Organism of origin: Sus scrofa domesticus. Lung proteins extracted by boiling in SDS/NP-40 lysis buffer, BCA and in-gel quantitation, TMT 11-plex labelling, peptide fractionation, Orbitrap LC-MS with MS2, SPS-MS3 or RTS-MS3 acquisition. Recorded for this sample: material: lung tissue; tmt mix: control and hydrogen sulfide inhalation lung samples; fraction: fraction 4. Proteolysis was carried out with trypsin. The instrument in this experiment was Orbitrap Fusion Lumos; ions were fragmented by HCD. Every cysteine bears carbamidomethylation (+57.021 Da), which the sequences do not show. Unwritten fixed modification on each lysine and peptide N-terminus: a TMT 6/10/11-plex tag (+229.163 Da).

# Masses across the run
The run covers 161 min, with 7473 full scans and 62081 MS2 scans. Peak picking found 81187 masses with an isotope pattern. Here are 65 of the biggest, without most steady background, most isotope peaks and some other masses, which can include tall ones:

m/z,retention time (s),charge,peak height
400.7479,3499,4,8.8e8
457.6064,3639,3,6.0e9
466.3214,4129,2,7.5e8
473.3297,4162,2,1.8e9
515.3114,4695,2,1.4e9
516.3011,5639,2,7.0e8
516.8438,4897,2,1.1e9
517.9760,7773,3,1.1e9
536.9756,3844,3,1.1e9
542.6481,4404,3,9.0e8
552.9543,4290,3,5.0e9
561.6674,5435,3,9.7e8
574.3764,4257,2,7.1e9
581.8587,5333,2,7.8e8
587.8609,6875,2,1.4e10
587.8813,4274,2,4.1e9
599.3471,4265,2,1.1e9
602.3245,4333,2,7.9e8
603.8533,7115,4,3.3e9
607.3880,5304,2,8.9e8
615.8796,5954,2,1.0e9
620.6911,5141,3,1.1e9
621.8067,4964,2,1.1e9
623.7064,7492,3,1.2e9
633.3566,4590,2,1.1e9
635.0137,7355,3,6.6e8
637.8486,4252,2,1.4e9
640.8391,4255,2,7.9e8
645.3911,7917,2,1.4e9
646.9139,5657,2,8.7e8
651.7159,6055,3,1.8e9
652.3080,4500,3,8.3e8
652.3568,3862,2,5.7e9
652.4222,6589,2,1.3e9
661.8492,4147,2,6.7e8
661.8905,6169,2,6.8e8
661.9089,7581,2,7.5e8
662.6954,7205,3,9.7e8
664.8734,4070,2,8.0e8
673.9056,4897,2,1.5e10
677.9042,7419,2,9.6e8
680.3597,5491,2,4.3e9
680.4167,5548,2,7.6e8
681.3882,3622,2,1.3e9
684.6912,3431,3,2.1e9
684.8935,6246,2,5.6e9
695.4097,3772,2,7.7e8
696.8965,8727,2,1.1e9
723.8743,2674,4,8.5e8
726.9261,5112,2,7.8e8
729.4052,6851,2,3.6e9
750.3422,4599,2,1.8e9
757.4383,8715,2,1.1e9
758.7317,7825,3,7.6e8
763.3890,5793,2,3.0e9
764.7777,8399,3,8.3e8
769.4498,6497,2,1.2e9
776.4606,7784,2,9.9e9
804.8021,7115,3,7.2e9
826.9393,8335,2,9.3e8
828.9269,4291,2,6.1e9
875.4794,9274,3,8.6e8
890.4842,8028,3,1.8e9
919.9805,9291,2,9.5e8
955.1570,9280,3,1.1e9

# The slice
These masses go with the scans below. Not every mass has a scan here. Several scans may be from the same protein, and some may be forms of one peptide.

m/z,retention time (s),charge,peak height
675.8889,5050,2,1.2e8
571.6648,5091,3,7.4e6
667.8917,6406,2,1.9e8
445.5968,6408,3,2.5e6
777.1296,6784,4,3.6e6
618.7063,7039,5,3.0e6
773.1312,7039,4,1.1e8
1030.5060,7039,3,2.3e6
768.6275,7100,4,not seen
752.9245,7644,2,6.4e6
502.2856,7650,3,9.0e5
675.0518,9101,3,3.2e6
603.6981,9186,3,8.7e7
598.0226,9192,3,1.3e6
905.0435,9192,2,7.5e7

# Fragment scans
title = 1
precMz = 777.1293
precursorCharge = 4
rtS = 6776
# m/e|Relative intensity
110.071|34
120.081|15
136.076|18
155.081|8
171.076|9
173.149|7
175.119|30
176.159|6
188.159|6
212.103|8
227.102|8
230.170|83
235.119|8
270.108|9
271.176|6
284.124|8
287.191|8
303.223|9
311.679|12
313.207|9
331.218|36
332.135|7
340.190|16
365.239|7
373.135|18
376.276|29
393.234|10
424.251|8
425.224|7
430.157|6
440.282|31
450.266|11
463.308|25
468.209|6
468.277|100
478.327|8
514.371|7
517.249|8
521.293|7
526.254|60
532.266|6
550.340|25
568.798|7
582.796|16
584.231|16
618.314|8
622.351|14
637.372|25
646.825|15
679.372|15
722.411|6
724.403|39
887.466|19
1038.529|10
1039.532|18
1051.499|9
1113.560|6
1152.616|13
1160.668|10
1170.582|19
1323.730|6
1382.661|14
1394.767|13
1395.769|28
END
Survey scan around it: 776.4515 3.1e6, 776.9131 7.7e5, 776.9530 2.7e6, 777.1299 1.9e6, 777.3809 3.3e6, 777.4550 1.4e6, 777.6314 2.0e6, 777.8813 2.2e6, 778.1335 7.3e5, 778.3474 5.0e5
Ions assigned: 110.071 [imm(H)], 120.081 [imm(F)], 136.076 [imm(Y)], 155.081 [int. PG], 171.076 [int. GP(+15.99)], 212.103 [int. PGG], 227.102 [int. PE], 230.170 [intact tag], 235.119 [int. HP], 270.108 [int. PDG], 284.124 [int. GPE], 303.223 [a1], 311.679 [b4^2+], 331.218 [b1], 340.190 [b5^2+], 373.135 [int. P(+15.99)GSD], 376.276 [y1], 425.224 [b7^2+], 440.282 [a2], 450.266 [b2-18], 463.308 [y2], 468.277 [b2], 517.249 [b9-18^2+], 526.254 [b9^2+], 550.340 [y3], 582.796 [b10^2+], 618.314 [b11^2+], 622.351 [b4], 637.372 [y4], 646.825 [b12^2+], 679.372 [b5], 724.403 [y5], 887.466 [y6], 1051.499 [b9], 1113.560 [y8], 1170.582 [y9], 1382.661 [y11]
Assignment: THPGGP(+15.99)GSDLAGFFHPDGPEYSSSSK
Posterior probability: 75%

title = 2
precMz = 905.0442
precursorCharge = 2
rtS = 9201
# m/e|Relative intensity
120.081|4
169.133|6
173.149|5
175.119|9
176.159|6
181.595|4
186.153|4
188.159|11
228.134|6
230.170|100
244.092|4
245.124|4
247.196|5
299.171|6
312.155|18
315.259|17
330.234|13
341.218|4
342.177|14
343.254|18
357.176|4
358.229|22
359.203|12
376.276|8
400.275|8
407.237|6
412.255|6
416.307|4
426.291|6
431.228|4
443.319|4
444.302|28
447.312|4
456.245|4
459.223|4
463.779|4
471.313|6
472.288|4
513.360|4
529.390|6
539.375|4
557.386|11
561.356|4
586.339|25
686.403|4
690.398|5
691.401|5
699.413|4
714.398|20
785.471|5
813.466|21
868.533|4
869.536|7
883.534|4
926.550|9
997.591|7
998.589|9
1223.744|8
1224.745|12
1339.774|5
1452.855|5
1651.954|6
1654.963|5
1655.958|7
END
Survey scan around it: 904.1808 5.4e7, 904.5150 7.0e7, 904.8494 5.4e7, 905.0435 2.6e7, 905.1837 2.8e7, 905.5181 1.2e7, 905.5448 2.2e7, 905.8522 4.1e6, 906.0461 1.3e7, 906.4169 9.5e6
Ions assigned: 175.119 [y1], 230.170 [intact tag], 245.124 [y2-17], 299.171 [int. AIN], 330.234 [a1], 341.218 [int. QVI], 342.177 [y3-17], 357.176 [int. LDQ], 358.229 [b1], 359.203 [y3], 412.255 [int. QVIA], 443.319 [a2], 456.245 [int. LDQV], 471.313 [b2], 472.288 [y4], 586.339 [b3], 686.403 [a4], 699.413 [y6], 714.398 [b4], 785.471 [a5], 813.466 [b5], 883.534 [y8], 926.550 [b6], 997.591 [b7], 998.589 [b7 iso1], 1223.744 [y11], 1224.745 [y11 iso1]
Assignment: QLDQVIAINLLPSR
Posterior probability: 99%
Looks chimeric with: ITLPVDFVTADKFDENAK, 3+, precursor 904.18. Ions: 376.276 [y1], 444.302 [b2], 447.312 [y2], 557.386 [b3], 561.356 [y3], 690.398 [y4], 868.533 [b6]

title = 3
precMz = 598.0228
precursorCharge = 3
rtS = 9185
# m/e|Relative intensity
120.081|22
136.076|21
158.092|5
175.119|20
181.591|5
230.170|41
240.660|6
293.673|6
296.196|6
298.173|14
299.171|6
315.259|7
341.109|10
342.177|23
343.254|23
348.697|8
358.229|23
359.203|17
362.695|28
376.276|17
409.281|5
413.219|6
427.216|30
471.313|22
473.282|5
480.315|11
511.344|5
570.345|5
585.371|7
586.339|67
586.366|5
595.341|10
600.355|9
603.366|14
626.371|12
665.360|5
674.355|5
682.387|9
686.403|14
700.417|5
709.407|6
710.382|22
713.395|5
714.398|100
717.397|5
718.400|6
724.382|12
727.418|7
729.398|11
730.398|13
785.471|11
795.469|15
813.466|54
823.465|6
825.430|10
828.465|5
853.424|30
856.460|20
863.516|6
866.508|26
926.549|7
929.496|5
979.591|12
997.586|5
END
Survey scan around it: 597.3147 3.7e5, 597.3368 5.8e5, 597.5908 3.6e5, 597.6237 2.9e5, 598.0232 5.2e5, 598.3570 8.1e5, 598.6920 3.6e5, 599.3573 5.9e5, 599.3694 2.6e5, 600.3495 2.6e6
Relative to scan 2, this peptide measures about 17.03 Da lighter. The peaks in common include scan 2's b2, b3, b4, b5, b6, b7, y1 and y3. Moved by the same mass: scan 2's y6 to 682.387, y8 to 866.508.
Ions assigned: 158.092 [y1-17], 175.119 [y1], 230.170 [intact tag], 298.173 [int. LPS], 342.177 [y3-17], 358.229 [b1], 359.203 [y3], 471.313 [b2], 585.371 [y5], 586.339 [b3], 665.360 [y6-17], 682.387 [y6], 686.403 [a4], 709.407 [y13-17^2+], 714.398 [b4], 785.471 [a5], 795.469 [y7], 813.466 [b5], 866.508 [y8], 926.549 [b6], 979.591 [y9], 997.586 [b7]
Assignment: QLDQVIAIN(-17.03)LLPSR
Posterior probability: 75%

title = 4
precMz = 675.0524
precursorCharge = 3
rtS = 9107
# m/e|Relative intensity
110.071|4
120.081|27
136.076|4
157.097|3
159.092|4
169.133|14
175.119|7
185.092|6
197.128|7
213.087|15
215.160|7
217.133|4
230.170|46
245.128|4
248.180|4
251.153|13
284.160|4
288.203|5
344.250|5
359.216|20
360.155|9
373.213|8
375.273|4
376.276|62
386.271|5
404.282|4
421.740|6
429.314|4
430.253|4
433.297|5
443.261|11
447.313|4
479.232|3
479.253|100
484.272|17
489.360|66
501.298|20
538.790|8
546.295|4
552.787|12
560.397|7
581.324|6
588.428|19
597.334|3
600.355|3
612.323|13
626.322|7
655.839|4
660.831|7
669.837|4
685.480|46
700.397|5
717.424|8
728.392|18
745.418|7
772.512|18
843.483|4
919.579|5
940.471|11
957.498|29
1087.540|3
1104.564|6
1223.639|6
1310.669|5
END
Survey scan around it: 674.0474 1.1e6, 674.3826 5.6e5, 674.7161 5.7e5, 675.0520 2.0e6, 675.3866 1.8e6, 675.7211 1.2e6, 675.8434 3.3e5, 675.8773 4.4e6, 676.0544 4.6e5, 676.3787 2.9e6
Ions assigned: 120.081 [imm(F)], 157.097 [int. SP-28], 169.133 [int. PV-28], 185.092 [int. SP], 197.128 [int. PV], 213.087 [int. DP], 217.133 [int. PF-28], 230.170 [intact tag], 245.128 [int. PF], 251.153 [b2^2+], 284.160 [int. SPV], 360.155 [int. DPF], 373.213 [b4^2+], 376.276 [y1], 386.271 [b1], 421.740 [b5^2+], 479.232 [int. FFSP], 479.253 [b6^2+], 484.272 [b2-17], 489.360 [y2], 501.298 [b2], 552.787 [b7^2+], 581.324 [b3-17], 588.428 [y3], 626.322 [b8^2+], 660.831 [b9-18^2+], 669.837 [b9^2+], 685.480 [y4], 717.424 [a4], 728.392 [b4-17], 745.418 [b4], 772.512 [y5], 919.579 [y6], 940.471 [b6-17], 957.498 [b6], 1087.540 [b7-17], 1104.564 [b7]
Assignment: RDPFPDFFSPVLK
Posterior probability: 99%

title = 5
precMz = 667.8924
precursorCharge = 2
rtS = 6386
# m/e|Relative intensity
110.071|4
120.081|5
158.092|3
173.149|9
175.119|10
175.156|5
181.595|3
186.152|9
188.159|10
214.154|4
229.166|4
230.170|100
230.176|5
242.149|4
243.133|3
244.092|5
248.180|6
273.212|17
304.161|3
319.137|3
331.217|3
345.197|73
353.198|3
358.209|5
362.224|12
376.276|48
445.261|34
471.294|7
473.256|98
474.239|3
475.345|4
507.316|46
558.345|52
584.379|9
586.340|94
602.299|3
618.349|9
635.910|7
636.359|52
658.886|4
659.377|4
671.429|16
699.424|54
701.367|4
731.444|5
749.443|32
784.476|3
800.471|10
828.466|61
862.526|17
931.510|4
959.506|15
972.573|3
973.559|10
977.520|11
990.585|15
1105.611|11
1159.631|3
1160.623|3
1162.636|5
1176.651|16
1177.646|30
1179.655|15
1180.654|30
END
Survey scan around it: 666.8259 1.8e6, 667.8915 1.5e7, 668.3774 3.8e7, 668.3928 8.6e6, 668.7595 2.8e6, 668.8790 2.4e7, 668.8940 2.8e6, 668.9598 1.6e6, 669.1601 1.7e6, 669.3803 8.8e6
Ions assigned: 214.154 [int. QL-28], 230.170 [intact tag], 242.149 [int. QL], 243.133 [int. IE], 345.197 [b1], 376.276 [y1], 445.261 [a2], 473.256 [b2], 507.316 [y2], 558.345 [a3], 586.340 [b3], 618.349 [y3-18], 636.359 [y3], 658.886 [precursor-18^2+], 659.377 [precursor-17^2+], 671.429 [a4], 699.424 [b4], 749.443 [y4], 800.471 [a5], 828.466 [b5], 862.526 [y5], 931.510 [a6], 959.506 [b6], 972.573 [y6-18], 973.559 [y6-17], 990.585 [y6]
Assignment: DQLIEMK
Posterior probability: 99%

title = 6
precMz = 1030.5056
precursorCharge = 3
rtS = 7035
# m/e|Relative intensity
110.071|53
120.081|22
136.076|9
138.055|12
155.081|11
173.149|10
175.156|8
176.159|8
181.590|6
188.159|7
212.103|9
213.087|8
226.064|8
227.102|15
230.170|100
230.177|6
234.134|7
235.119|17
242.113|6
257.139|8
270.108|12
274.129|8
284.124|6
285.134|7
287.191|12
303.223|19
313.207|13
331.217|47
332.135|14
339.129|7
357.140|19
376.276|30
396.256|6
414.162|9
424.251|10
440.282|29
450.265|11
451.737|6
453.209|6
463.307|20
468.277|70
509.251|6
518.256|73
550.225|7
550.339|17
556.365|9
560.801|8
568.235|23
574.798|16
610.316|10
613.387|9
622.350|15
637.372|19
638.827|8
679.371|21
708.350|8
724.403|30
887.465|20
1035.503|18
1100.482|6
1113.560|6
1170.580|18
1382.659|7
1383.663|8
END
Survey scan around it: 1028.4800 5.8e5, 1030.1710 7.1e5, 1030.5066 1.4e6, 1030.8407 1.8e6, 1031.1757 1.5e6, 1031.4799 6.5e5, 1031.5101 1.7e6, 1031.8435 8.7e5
Ions assigned: 110.071 [imm(H)], 120.081 [imm(F)], 136.076 [imm(Y)], 155.081 [int. PG], 212.103 [int. PGG], 213.087 [int. PD], 227.102 [int. PE], 230.170 [intact tag], 235.119 [int. HP], 242.113 [int. PGS], 257.139 [int. FH-28], 270.108 [int. PDG], 284.124 [int. GPE], 285.134 [int. FH], 303.223 [a1], 331.217 [b1], 357.140 [int. PGSD], 376.276 [y1], 440.282 [a2], 450.265 [b2-18], 451.737 [b8-18^2+], 453.209 [int. PGGPGS], 463.307 [y2], 468.277 [b2], 509.251 [b9-18^2+], 518.256 [b9^2+], 550.339 [y3], 574.798 [b10^2+], 610.316 [b11^2+], 622.350 [b4], 637.372 [y4], 638.827 [b12^2+], 679.371 [b5], 724.403 [y5], 887.465 [y6], 1035.503 [b9], 1113.560 [y8], 1170.580 [y9], 1382.659 [y11], 1383.663 [y11 iso1]
Assignment: THPGGPGSDLAGFFHPDGPEYSSSSK
Posterior probability: 99%

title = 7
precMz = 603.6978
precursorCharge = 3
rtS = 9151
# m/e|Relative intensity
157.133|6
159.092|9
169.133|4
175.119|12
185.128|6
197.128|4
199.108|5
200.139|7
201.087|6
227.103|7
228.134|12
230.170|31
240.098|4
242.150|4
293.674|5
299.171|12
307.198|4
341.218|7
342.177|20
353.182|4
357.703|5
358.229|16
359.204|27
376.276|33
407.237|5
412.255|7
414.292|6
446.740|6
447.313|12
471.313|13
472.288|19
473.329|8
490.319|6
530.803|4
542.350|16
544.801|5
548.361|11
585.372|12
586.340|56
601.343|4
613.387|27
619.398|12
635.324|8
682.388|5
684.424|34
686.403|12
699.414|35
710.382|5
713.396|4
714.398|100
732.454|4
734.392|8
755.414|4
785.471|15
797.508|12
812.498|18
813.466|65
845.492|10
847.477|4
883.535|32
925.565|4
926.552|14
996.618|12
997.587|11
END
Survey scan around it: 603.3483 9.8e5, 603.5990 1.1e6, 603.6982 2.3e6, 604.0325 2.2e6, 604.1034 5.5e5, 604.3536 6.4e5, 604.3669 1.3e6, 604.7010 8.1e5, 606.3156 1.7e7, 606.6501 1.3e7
The same neutral mass as scan 2, in a different charge state. The peaks in common include that scan's b5, b6, b7, y1, y3, y4, y6 and y8.
Ions assigned: 157.133 [int. IA-28], 175.119 [y1], 185.128 [int. IA], 228.134 [y4-17^2+], 230.170 [intact tag], 299.171 [int. AIN], 341.218 [int. QVI], 342.177 [y3-17], 358.229 [b1], 359.204 [y3], 412.255 [int. QVIA], 471.313 [b2], 472.288 [y4], 585.372 [y5], 586.340 [b3], 682.388 [y6-17], 686.403 [a4], 699.414 [y6], 714.398 [b4], 785.471 [a5], 812.498 [y7], 813.466 [b5], 883.535 [y8], 926.552 [b6], 996.618 [y9], 997.587 [b7]
Assignment: QLDQVIAINLLPSR
Posterior probability: 99%

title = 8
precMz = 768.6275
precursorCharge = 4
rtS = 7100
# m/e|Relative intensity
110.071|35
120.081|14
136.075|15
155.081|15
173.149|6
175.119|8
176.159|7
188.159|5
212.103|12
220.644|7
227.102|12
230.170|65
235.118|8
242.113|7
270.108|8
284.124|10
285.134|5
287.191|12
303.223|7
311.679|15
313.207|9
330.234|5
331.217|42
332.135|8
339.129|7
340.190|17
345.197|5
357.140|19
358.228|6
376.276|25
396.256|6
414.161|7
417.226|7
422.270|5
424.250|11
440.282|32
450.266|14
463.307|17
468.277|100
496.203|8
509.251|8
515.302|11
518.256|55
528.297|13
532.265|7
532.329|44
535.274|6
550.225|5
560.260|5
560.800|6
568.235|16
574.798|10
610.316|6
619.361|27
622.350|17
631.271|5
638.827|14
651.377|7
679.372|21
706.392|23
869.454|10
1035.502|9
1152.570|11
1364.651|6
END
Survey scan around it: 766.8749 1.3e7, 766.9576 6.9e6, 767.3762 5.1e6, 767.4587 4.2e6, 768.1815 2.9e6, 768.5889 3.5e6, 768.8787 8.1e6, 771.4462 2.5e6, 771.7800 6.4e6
Against scan 6, the neutral mass is about 18.01 Da lighter. Recurring here: scan 6's b5, b9, b9^2+, b10^2+, b11^2+, b12^2+, y1 and y2. Moved by the same mass: that scan's y3 to 532.329, y4 to 619.361, y5 to 706.392, y6 to 869.454, y9 to 1152.570.
Ions assigned: 110.071 [imm(H)], 120.081 [imm(F)], 136.075 [imm(Y)], 155.081 [int. PG], 212.103 [int. PGG], 227.102 [int. PE], 230.170 [intact tag], 235.118 [int. HP], 242.113 [int. PGS], 270.108 [int. PDG], 284.124 [int. GPE], 285.134 [int. FH], 303.223 [a1], 311.679 [b4^2+], 331.217 [b1], 340.190 [b5^2+], 357.140 [int. PGSD], 376.276 [y1], 417.226 [b7^2+], 440.282 [a2], 450.266 [b2-18], 463.307 [y2], 468.277 [b2], 496.203 [int. PDGPE], 509.251 [b9-18^2+], 515.302 [y3-17], 518.256 [b9^2+], 532.329 [y3], 574.798 [b10^2+], 610.316 [b11^2+], 619.361 [y4], 622.350 [b4], 638.827 [b12^2+], 651.377 [a5], 679.372 [b5], 706.392 [y5], 869.454 [y6], 1035.502 [b9], 1152.570 [y9], 1364.651 [y11]
Assignment: THPGGPGSDLAGFFHPDGPEYSSS(-18.01)SK
Posterior probability: 85%

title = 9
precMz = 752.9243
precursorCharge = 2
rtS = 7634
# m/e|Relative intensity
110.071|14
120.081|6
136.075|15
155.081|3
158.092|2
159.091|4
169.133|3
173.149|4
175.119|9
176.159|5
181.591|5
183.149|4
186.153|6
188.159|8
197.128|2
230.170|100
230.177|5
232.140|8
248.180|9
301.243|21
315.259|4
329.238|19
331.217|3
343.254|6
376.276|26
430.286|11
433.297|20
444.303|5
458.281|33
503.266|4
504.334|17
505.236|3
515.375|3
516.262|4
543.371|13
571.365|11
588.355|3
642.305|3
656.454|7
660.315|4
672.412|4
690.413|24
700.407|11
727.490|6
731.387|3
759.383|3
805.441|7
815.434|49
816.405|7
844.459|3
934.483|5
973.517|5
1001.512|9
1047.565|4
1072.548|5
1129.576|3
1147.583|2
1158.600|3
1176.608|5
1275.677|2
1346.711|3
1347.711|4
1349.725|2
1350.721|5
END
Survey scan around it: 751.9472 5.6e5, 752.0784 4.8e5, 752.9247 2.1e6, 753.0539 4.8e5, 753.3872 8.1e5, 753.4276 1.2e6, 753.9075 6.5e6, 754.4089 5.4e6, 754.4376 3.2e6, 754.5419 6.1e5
Ions assigned: 159.091 [imm(W)], 230.170 [intact tag], 301.243 [a1], 329.238 [b1], 376.276 [y1], 430.286 [a2], 433.297 [y2], 458.281 [b2], 504.334 [y3], 543.371 [a3], 571.365 [b3], 672.412 [a4], 690.413 [y4], 700.407 [b4], 805.441 [y5], 815.434 [b5], 934.483 [y6], 973.517 [a6], 1001.512 [b6], 1047.565 [y7], 1072.548 [b7], 1129.576 [b8], 1158.600 [y8-18], 1176.608 [y8]
Assignment: VELEDWAGK
Posterior probability: 99%

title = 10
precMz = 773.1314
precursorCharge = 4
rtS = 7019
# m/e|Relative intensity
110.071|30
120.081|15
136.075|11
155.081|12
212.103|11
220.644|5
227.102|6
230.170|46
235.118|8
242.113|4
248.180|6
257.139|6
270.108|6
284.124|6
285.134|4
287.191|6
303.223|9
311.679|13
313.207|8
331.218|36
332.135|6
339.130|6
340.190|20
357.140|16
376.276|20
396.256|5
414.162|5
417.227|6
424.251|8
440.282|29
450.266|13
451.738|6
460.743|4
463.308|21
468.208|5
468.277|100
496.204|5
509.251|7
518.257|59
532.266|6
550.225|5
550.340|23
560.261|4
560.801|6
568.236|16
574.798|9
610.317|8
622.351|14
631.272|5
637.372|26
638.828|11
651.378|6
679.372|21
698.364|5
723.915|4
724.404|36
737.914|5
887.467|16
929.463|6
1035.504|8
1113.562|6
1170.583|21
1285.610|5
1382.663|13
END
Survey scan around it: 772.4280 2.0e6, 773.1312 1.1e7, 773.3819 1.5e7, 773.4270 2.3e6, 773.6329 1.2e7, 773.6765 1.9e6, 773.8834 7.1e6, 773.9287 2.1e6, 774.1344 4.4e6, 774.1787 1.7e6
The same neutral mass as scan 6, in a different charge state and at about the same time. Recurring here: scan 6's y2, y3, y4, y5, y6, y8, y9 and y11.
Ions assigned: 110.071 [imm(H)], 120.081 [imm(F)], 136.075 [imm(Y)], 155.081 [int. PG], 212.103 [int. PGG], 227.102 [int. PE], 230.170 [intact tag], 235.118 [int. HP], 242.113 [int. PGS], 257.139 [int. FH-28], 270.108 [int. PDG], 284.124 [int. GPE], 285.134 [int. FH], 303.223 [a1], 311.679 [b4^2+], 331.218 [b1], 340.190 [b5^2+], 357.140 [int. PGSD], 376.276 [y1], 417.227 [b7^2+], 440.282 [a2], 450.266 [b2-18], 451.738 [b8-18^2+], 460.743 [b8^2+], 463.308 [y2], 468.277 [b2], 496.204 [int. PDGPE], 509.251 [b9-18^2+], 518.257 [b9^2+], 550.340 [y3], 574.798 [b10^2+], 610.317 [b11^2+], 622.351 [b4], 637.372 [y4], 638.828 [b12^2+], 651.378 [a5], 679.372 [b5], 724.404 [y5], 887.467 [y6], 1035.504 [b9], 1113.562 [y8], 1170.583 [y9], 1285.610 [y10], 1382.663 [y11]
Assignment: THPGGPGSDLAGFFHPDGPEYSSSSK
Posterior probability: 99%

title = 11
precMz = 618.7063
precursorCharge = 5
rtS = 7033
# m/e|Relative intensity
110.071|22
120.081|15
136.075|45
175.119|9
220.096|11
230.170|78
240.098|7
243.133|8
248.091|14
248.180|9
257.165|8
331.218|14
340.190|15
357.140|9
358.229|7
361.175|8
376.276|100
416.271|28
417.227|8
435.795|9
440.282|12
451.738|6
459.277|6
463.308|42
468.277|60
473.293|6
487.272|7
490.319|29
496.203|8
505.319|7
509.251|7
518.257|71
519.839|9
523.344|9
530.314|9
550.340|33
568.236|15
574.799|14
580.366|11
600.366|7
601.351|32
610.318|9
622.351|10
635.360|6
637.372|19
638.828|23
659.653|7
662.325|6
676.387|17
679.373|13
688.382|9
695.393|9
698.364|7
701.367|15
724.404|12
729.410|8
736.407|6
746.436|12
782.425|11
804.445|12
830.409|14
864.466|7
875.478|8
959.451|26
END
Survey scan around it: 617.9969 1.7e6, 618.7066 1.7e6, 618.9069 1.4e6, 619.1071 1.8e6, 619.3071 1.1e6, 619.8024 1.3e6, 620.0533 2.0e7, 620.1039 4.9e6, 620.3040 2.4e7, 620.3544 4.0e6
The same neutral mass as scan 6, at another charge and at about the same time. The peaks in common include that scan's b10^2+, b11^2+, b12^2+, y1, y2, y3, y4 and y5.
Ions assigned: 110.071 [imm(H)], 120.081 [imm(F)], 136.075 [imm(Y)], 230.170 [intact tag], 331.218 [b1], 340.190 [b5^2+], 357.140 [int. PGSD], 376.276 [y1], 417.227 [b7^2+], 440.282 [a2], 451.738 [b8-18^2+], 463.308 [y2], 468.277 [b2], 496.203 [int. PDGPE], 509.251 [b9-18^2+], 518.257 [b9^2+], 550.340 [y3], 574.799 [b10^2+], 610.318 [b11^2+], 622.351 [b4], 637.372 [y4], 638.828 [b12^2+], 659.653 [b18^3+], 679.373 [b5], 724.404 [y5]
Assignment: THPGGPGSDLAGFFHPDGPEYSSSSK
Posterior probability: 99%

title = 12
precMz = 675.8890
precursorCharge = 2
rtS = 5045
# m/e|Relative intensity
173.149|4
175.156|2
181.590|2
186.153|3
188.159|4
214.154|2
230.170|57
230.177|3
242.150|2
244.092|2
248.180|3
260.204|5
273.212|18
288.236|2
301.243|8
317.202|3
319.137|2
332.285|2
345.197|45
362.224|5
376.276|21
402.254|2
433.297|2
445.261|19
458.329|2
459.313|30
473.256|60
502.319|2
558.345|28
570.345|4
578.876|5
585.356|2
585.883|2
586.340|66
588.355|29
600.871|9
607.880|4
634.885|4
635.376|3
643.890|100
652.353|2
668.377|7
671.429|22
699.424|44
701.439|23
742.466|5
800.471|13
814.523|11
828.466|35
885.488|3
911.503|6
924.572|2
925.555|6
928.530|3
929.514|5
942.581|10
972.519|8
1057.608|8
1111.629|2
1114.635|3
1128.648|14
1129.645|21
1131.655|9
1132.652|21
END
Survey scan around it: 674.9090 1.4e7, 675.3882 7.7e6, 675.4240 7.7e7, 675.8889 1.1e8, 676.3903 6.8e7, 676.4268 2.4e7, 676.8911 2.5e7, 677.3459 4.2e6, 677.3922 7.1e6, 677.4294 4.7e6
Compared with scan 5, this peptide measures about 15.99 Da heavier. The peaks in common include scan 5's b1, b2, b3, b4, b5 and y1. Shifted by that mass: scan 5's y3 to 652.353.
Ions assigned: 230.170 [intact tag], 317.202 [a1], 345.197 [b1], 376.276 [y1], 445.261 [a2], 459.313 [y2-64], 473.256 [b2], 558.345 [a3], 586.340 [b3], 588.355 [y3-64], 643.890 [precursor-64^2+], 652.353 [y3], 671.429 [a4], 699.424 [b4], 701.439 [y4-64], 800.471 [a5], 814.523 [y5-64], 828.466 [b5], 911.503 [b6-64], 942.581 [y6-64]
Assignment: DQLIEM(+15.99)K
Posterior probability: 95%

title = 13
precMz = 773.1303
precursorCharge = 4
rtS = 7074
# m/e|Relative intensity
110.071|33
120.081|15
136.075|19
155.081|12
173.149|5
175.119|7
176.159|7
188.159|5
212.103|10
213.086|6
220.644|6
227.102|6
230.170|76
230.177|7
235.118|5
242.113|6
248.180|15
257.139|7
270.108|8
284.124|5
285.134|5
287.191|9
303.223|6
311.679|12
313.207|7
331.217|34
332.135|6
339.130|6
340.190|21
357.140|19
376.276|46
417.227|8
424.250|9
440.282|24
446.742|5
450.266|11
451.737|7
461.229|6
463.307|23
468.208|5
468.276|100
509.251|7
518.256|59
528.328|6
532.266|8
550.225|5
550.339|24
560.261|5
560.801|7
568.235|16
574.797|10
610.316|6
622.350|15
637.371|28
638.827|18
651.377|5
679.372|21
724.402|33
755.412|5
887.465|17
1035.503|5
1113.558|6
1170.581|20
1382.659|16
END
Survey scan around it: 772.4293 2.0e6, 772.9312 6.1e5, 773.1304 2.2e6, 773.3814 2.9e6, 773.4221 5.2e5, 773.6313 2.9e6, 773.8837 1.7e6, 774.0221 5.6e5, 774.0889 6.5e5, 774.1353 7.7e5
Same neutral mass as scan 6, at another charge. Shared peaks include scan 6's y2, y3, y4, y5, y6, y8, y9 and y11.
Ions assigned: 110.071 [imm(H)], 120.081 [imm(F)], 136.075 [imm(Y)], 155.081 [int. PG], 212.103 [int. PGG], 213.086 [int. PD], 227.102 [int. PE], 230.170 [intact tag], 235.118 [int. HP], 242.113 [int. PGS], 257.139 [int. FH-28], 270.108 [int. PDG], 284.124 [int. GPE], 285.134 [int. FH], 303.223 [a1], 311.679 [b4^2+], 331.217 [b1], 340.190 [b5^2+], 357.140 [int. PGSD], 376.276 [y1], 417.227 [b7^2+], 440.282 [a2], 450.266 [b2-18], 451.737 [b8-18^2+], 463.307 [y2], 468.276 [b2], 509.251 [b9-18^2+], 518.256 [b9^2+], 550.339 [y3], 574.797 [b10^2+], 610.316 [b11^2+], 622.350 [b4], 637.371 [y4], 638.827 [b12^2+], 651.377 [a5], 679.372 [b5], 724.402 [y5], 887.465 [y6], 1035.503 [b9], 1113.558 [y8], 1170.581 [y9], 1382.659 [y11]
Assignment: THPGGPGSDLAGFFHPDGPEYSSSSK
Posterior probability: 99%

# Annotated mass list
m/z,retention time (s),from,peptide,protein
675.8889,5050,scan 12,DQLIEM(+15.99)K,Fibrinogen alpha chain (A0A8D1JIP8)
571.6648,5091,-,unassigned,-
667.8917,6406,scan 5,DQLIEMK,Fibrinogen alpha chain (A0A8D1JIP8)
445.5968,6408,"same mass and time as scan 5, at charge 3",DQLIEMK,Fibrinogen alpha chain (A0A8D1JIP8)
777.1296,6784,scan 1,THPGGP(+15.99)GSDLAGFFHPDGPEYSSSSK (uncertain),"Fibrinogen alpha chain (A0A8D1JIP8), if the peptide is right"
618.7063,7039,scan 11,THPGGPGSDLAGFFHPDGPEYSSSSK,Fibrinogen alpha chain (A0A8D1JIP8)
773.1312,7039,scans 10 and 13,THPGGPGSDLAGFFHPDGPEYSSSSK,Fibrinogen alpha chain (A0A8D1JIP8)
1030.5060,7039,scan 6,THPGGPGSDLAGFFHPDGPEYSSSSK,Fibrinogen alpha chain (A0A8D1JIP8)
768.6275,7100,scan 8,THPGGPGSDLAGFFHPDGPEYSSS(-18.01)SK,Fibrinogen alpha chain (A0A8D1JIP8)
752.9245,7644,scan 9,VELEDWAGK,Fibrinogen alpha chain (A0A8D1JIP8)
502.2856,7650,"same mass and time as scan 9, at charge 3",VELEDWAGK,Fibrinogen alpha chain (A0A8D1JIP8)
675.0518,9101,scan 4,RDPFPDFFSPVLK,Fibrinogen alpha chain (A0A8D1JIP8)
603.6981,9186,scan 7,QLDQVIAINLLPSR,Fibrinogen alpha chain (A0A8D1JIP8)
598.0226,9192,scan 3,QLDQVIAIN(-17.03)LLPSR (uncertain),"Fibrinogen alpha chain (A0A8D1JIP8), if the peptide is right"
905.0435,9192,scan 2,QLDQVIAINLLPSR,Fibrinogen alpha chain (A0A8D1JIP8)

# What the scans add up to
- Scans 2, 4, 5, 6, 7, 8, 9, 10, 11, 12 and 13: 5 peptides of Fibrinogen alpha chain (A0A8D1JIP8). These scans cover residues 162-168, 204-217, 588-600, 606-631 and 783-791 of its 923 residues. Scans 1 and 3 may belong here too.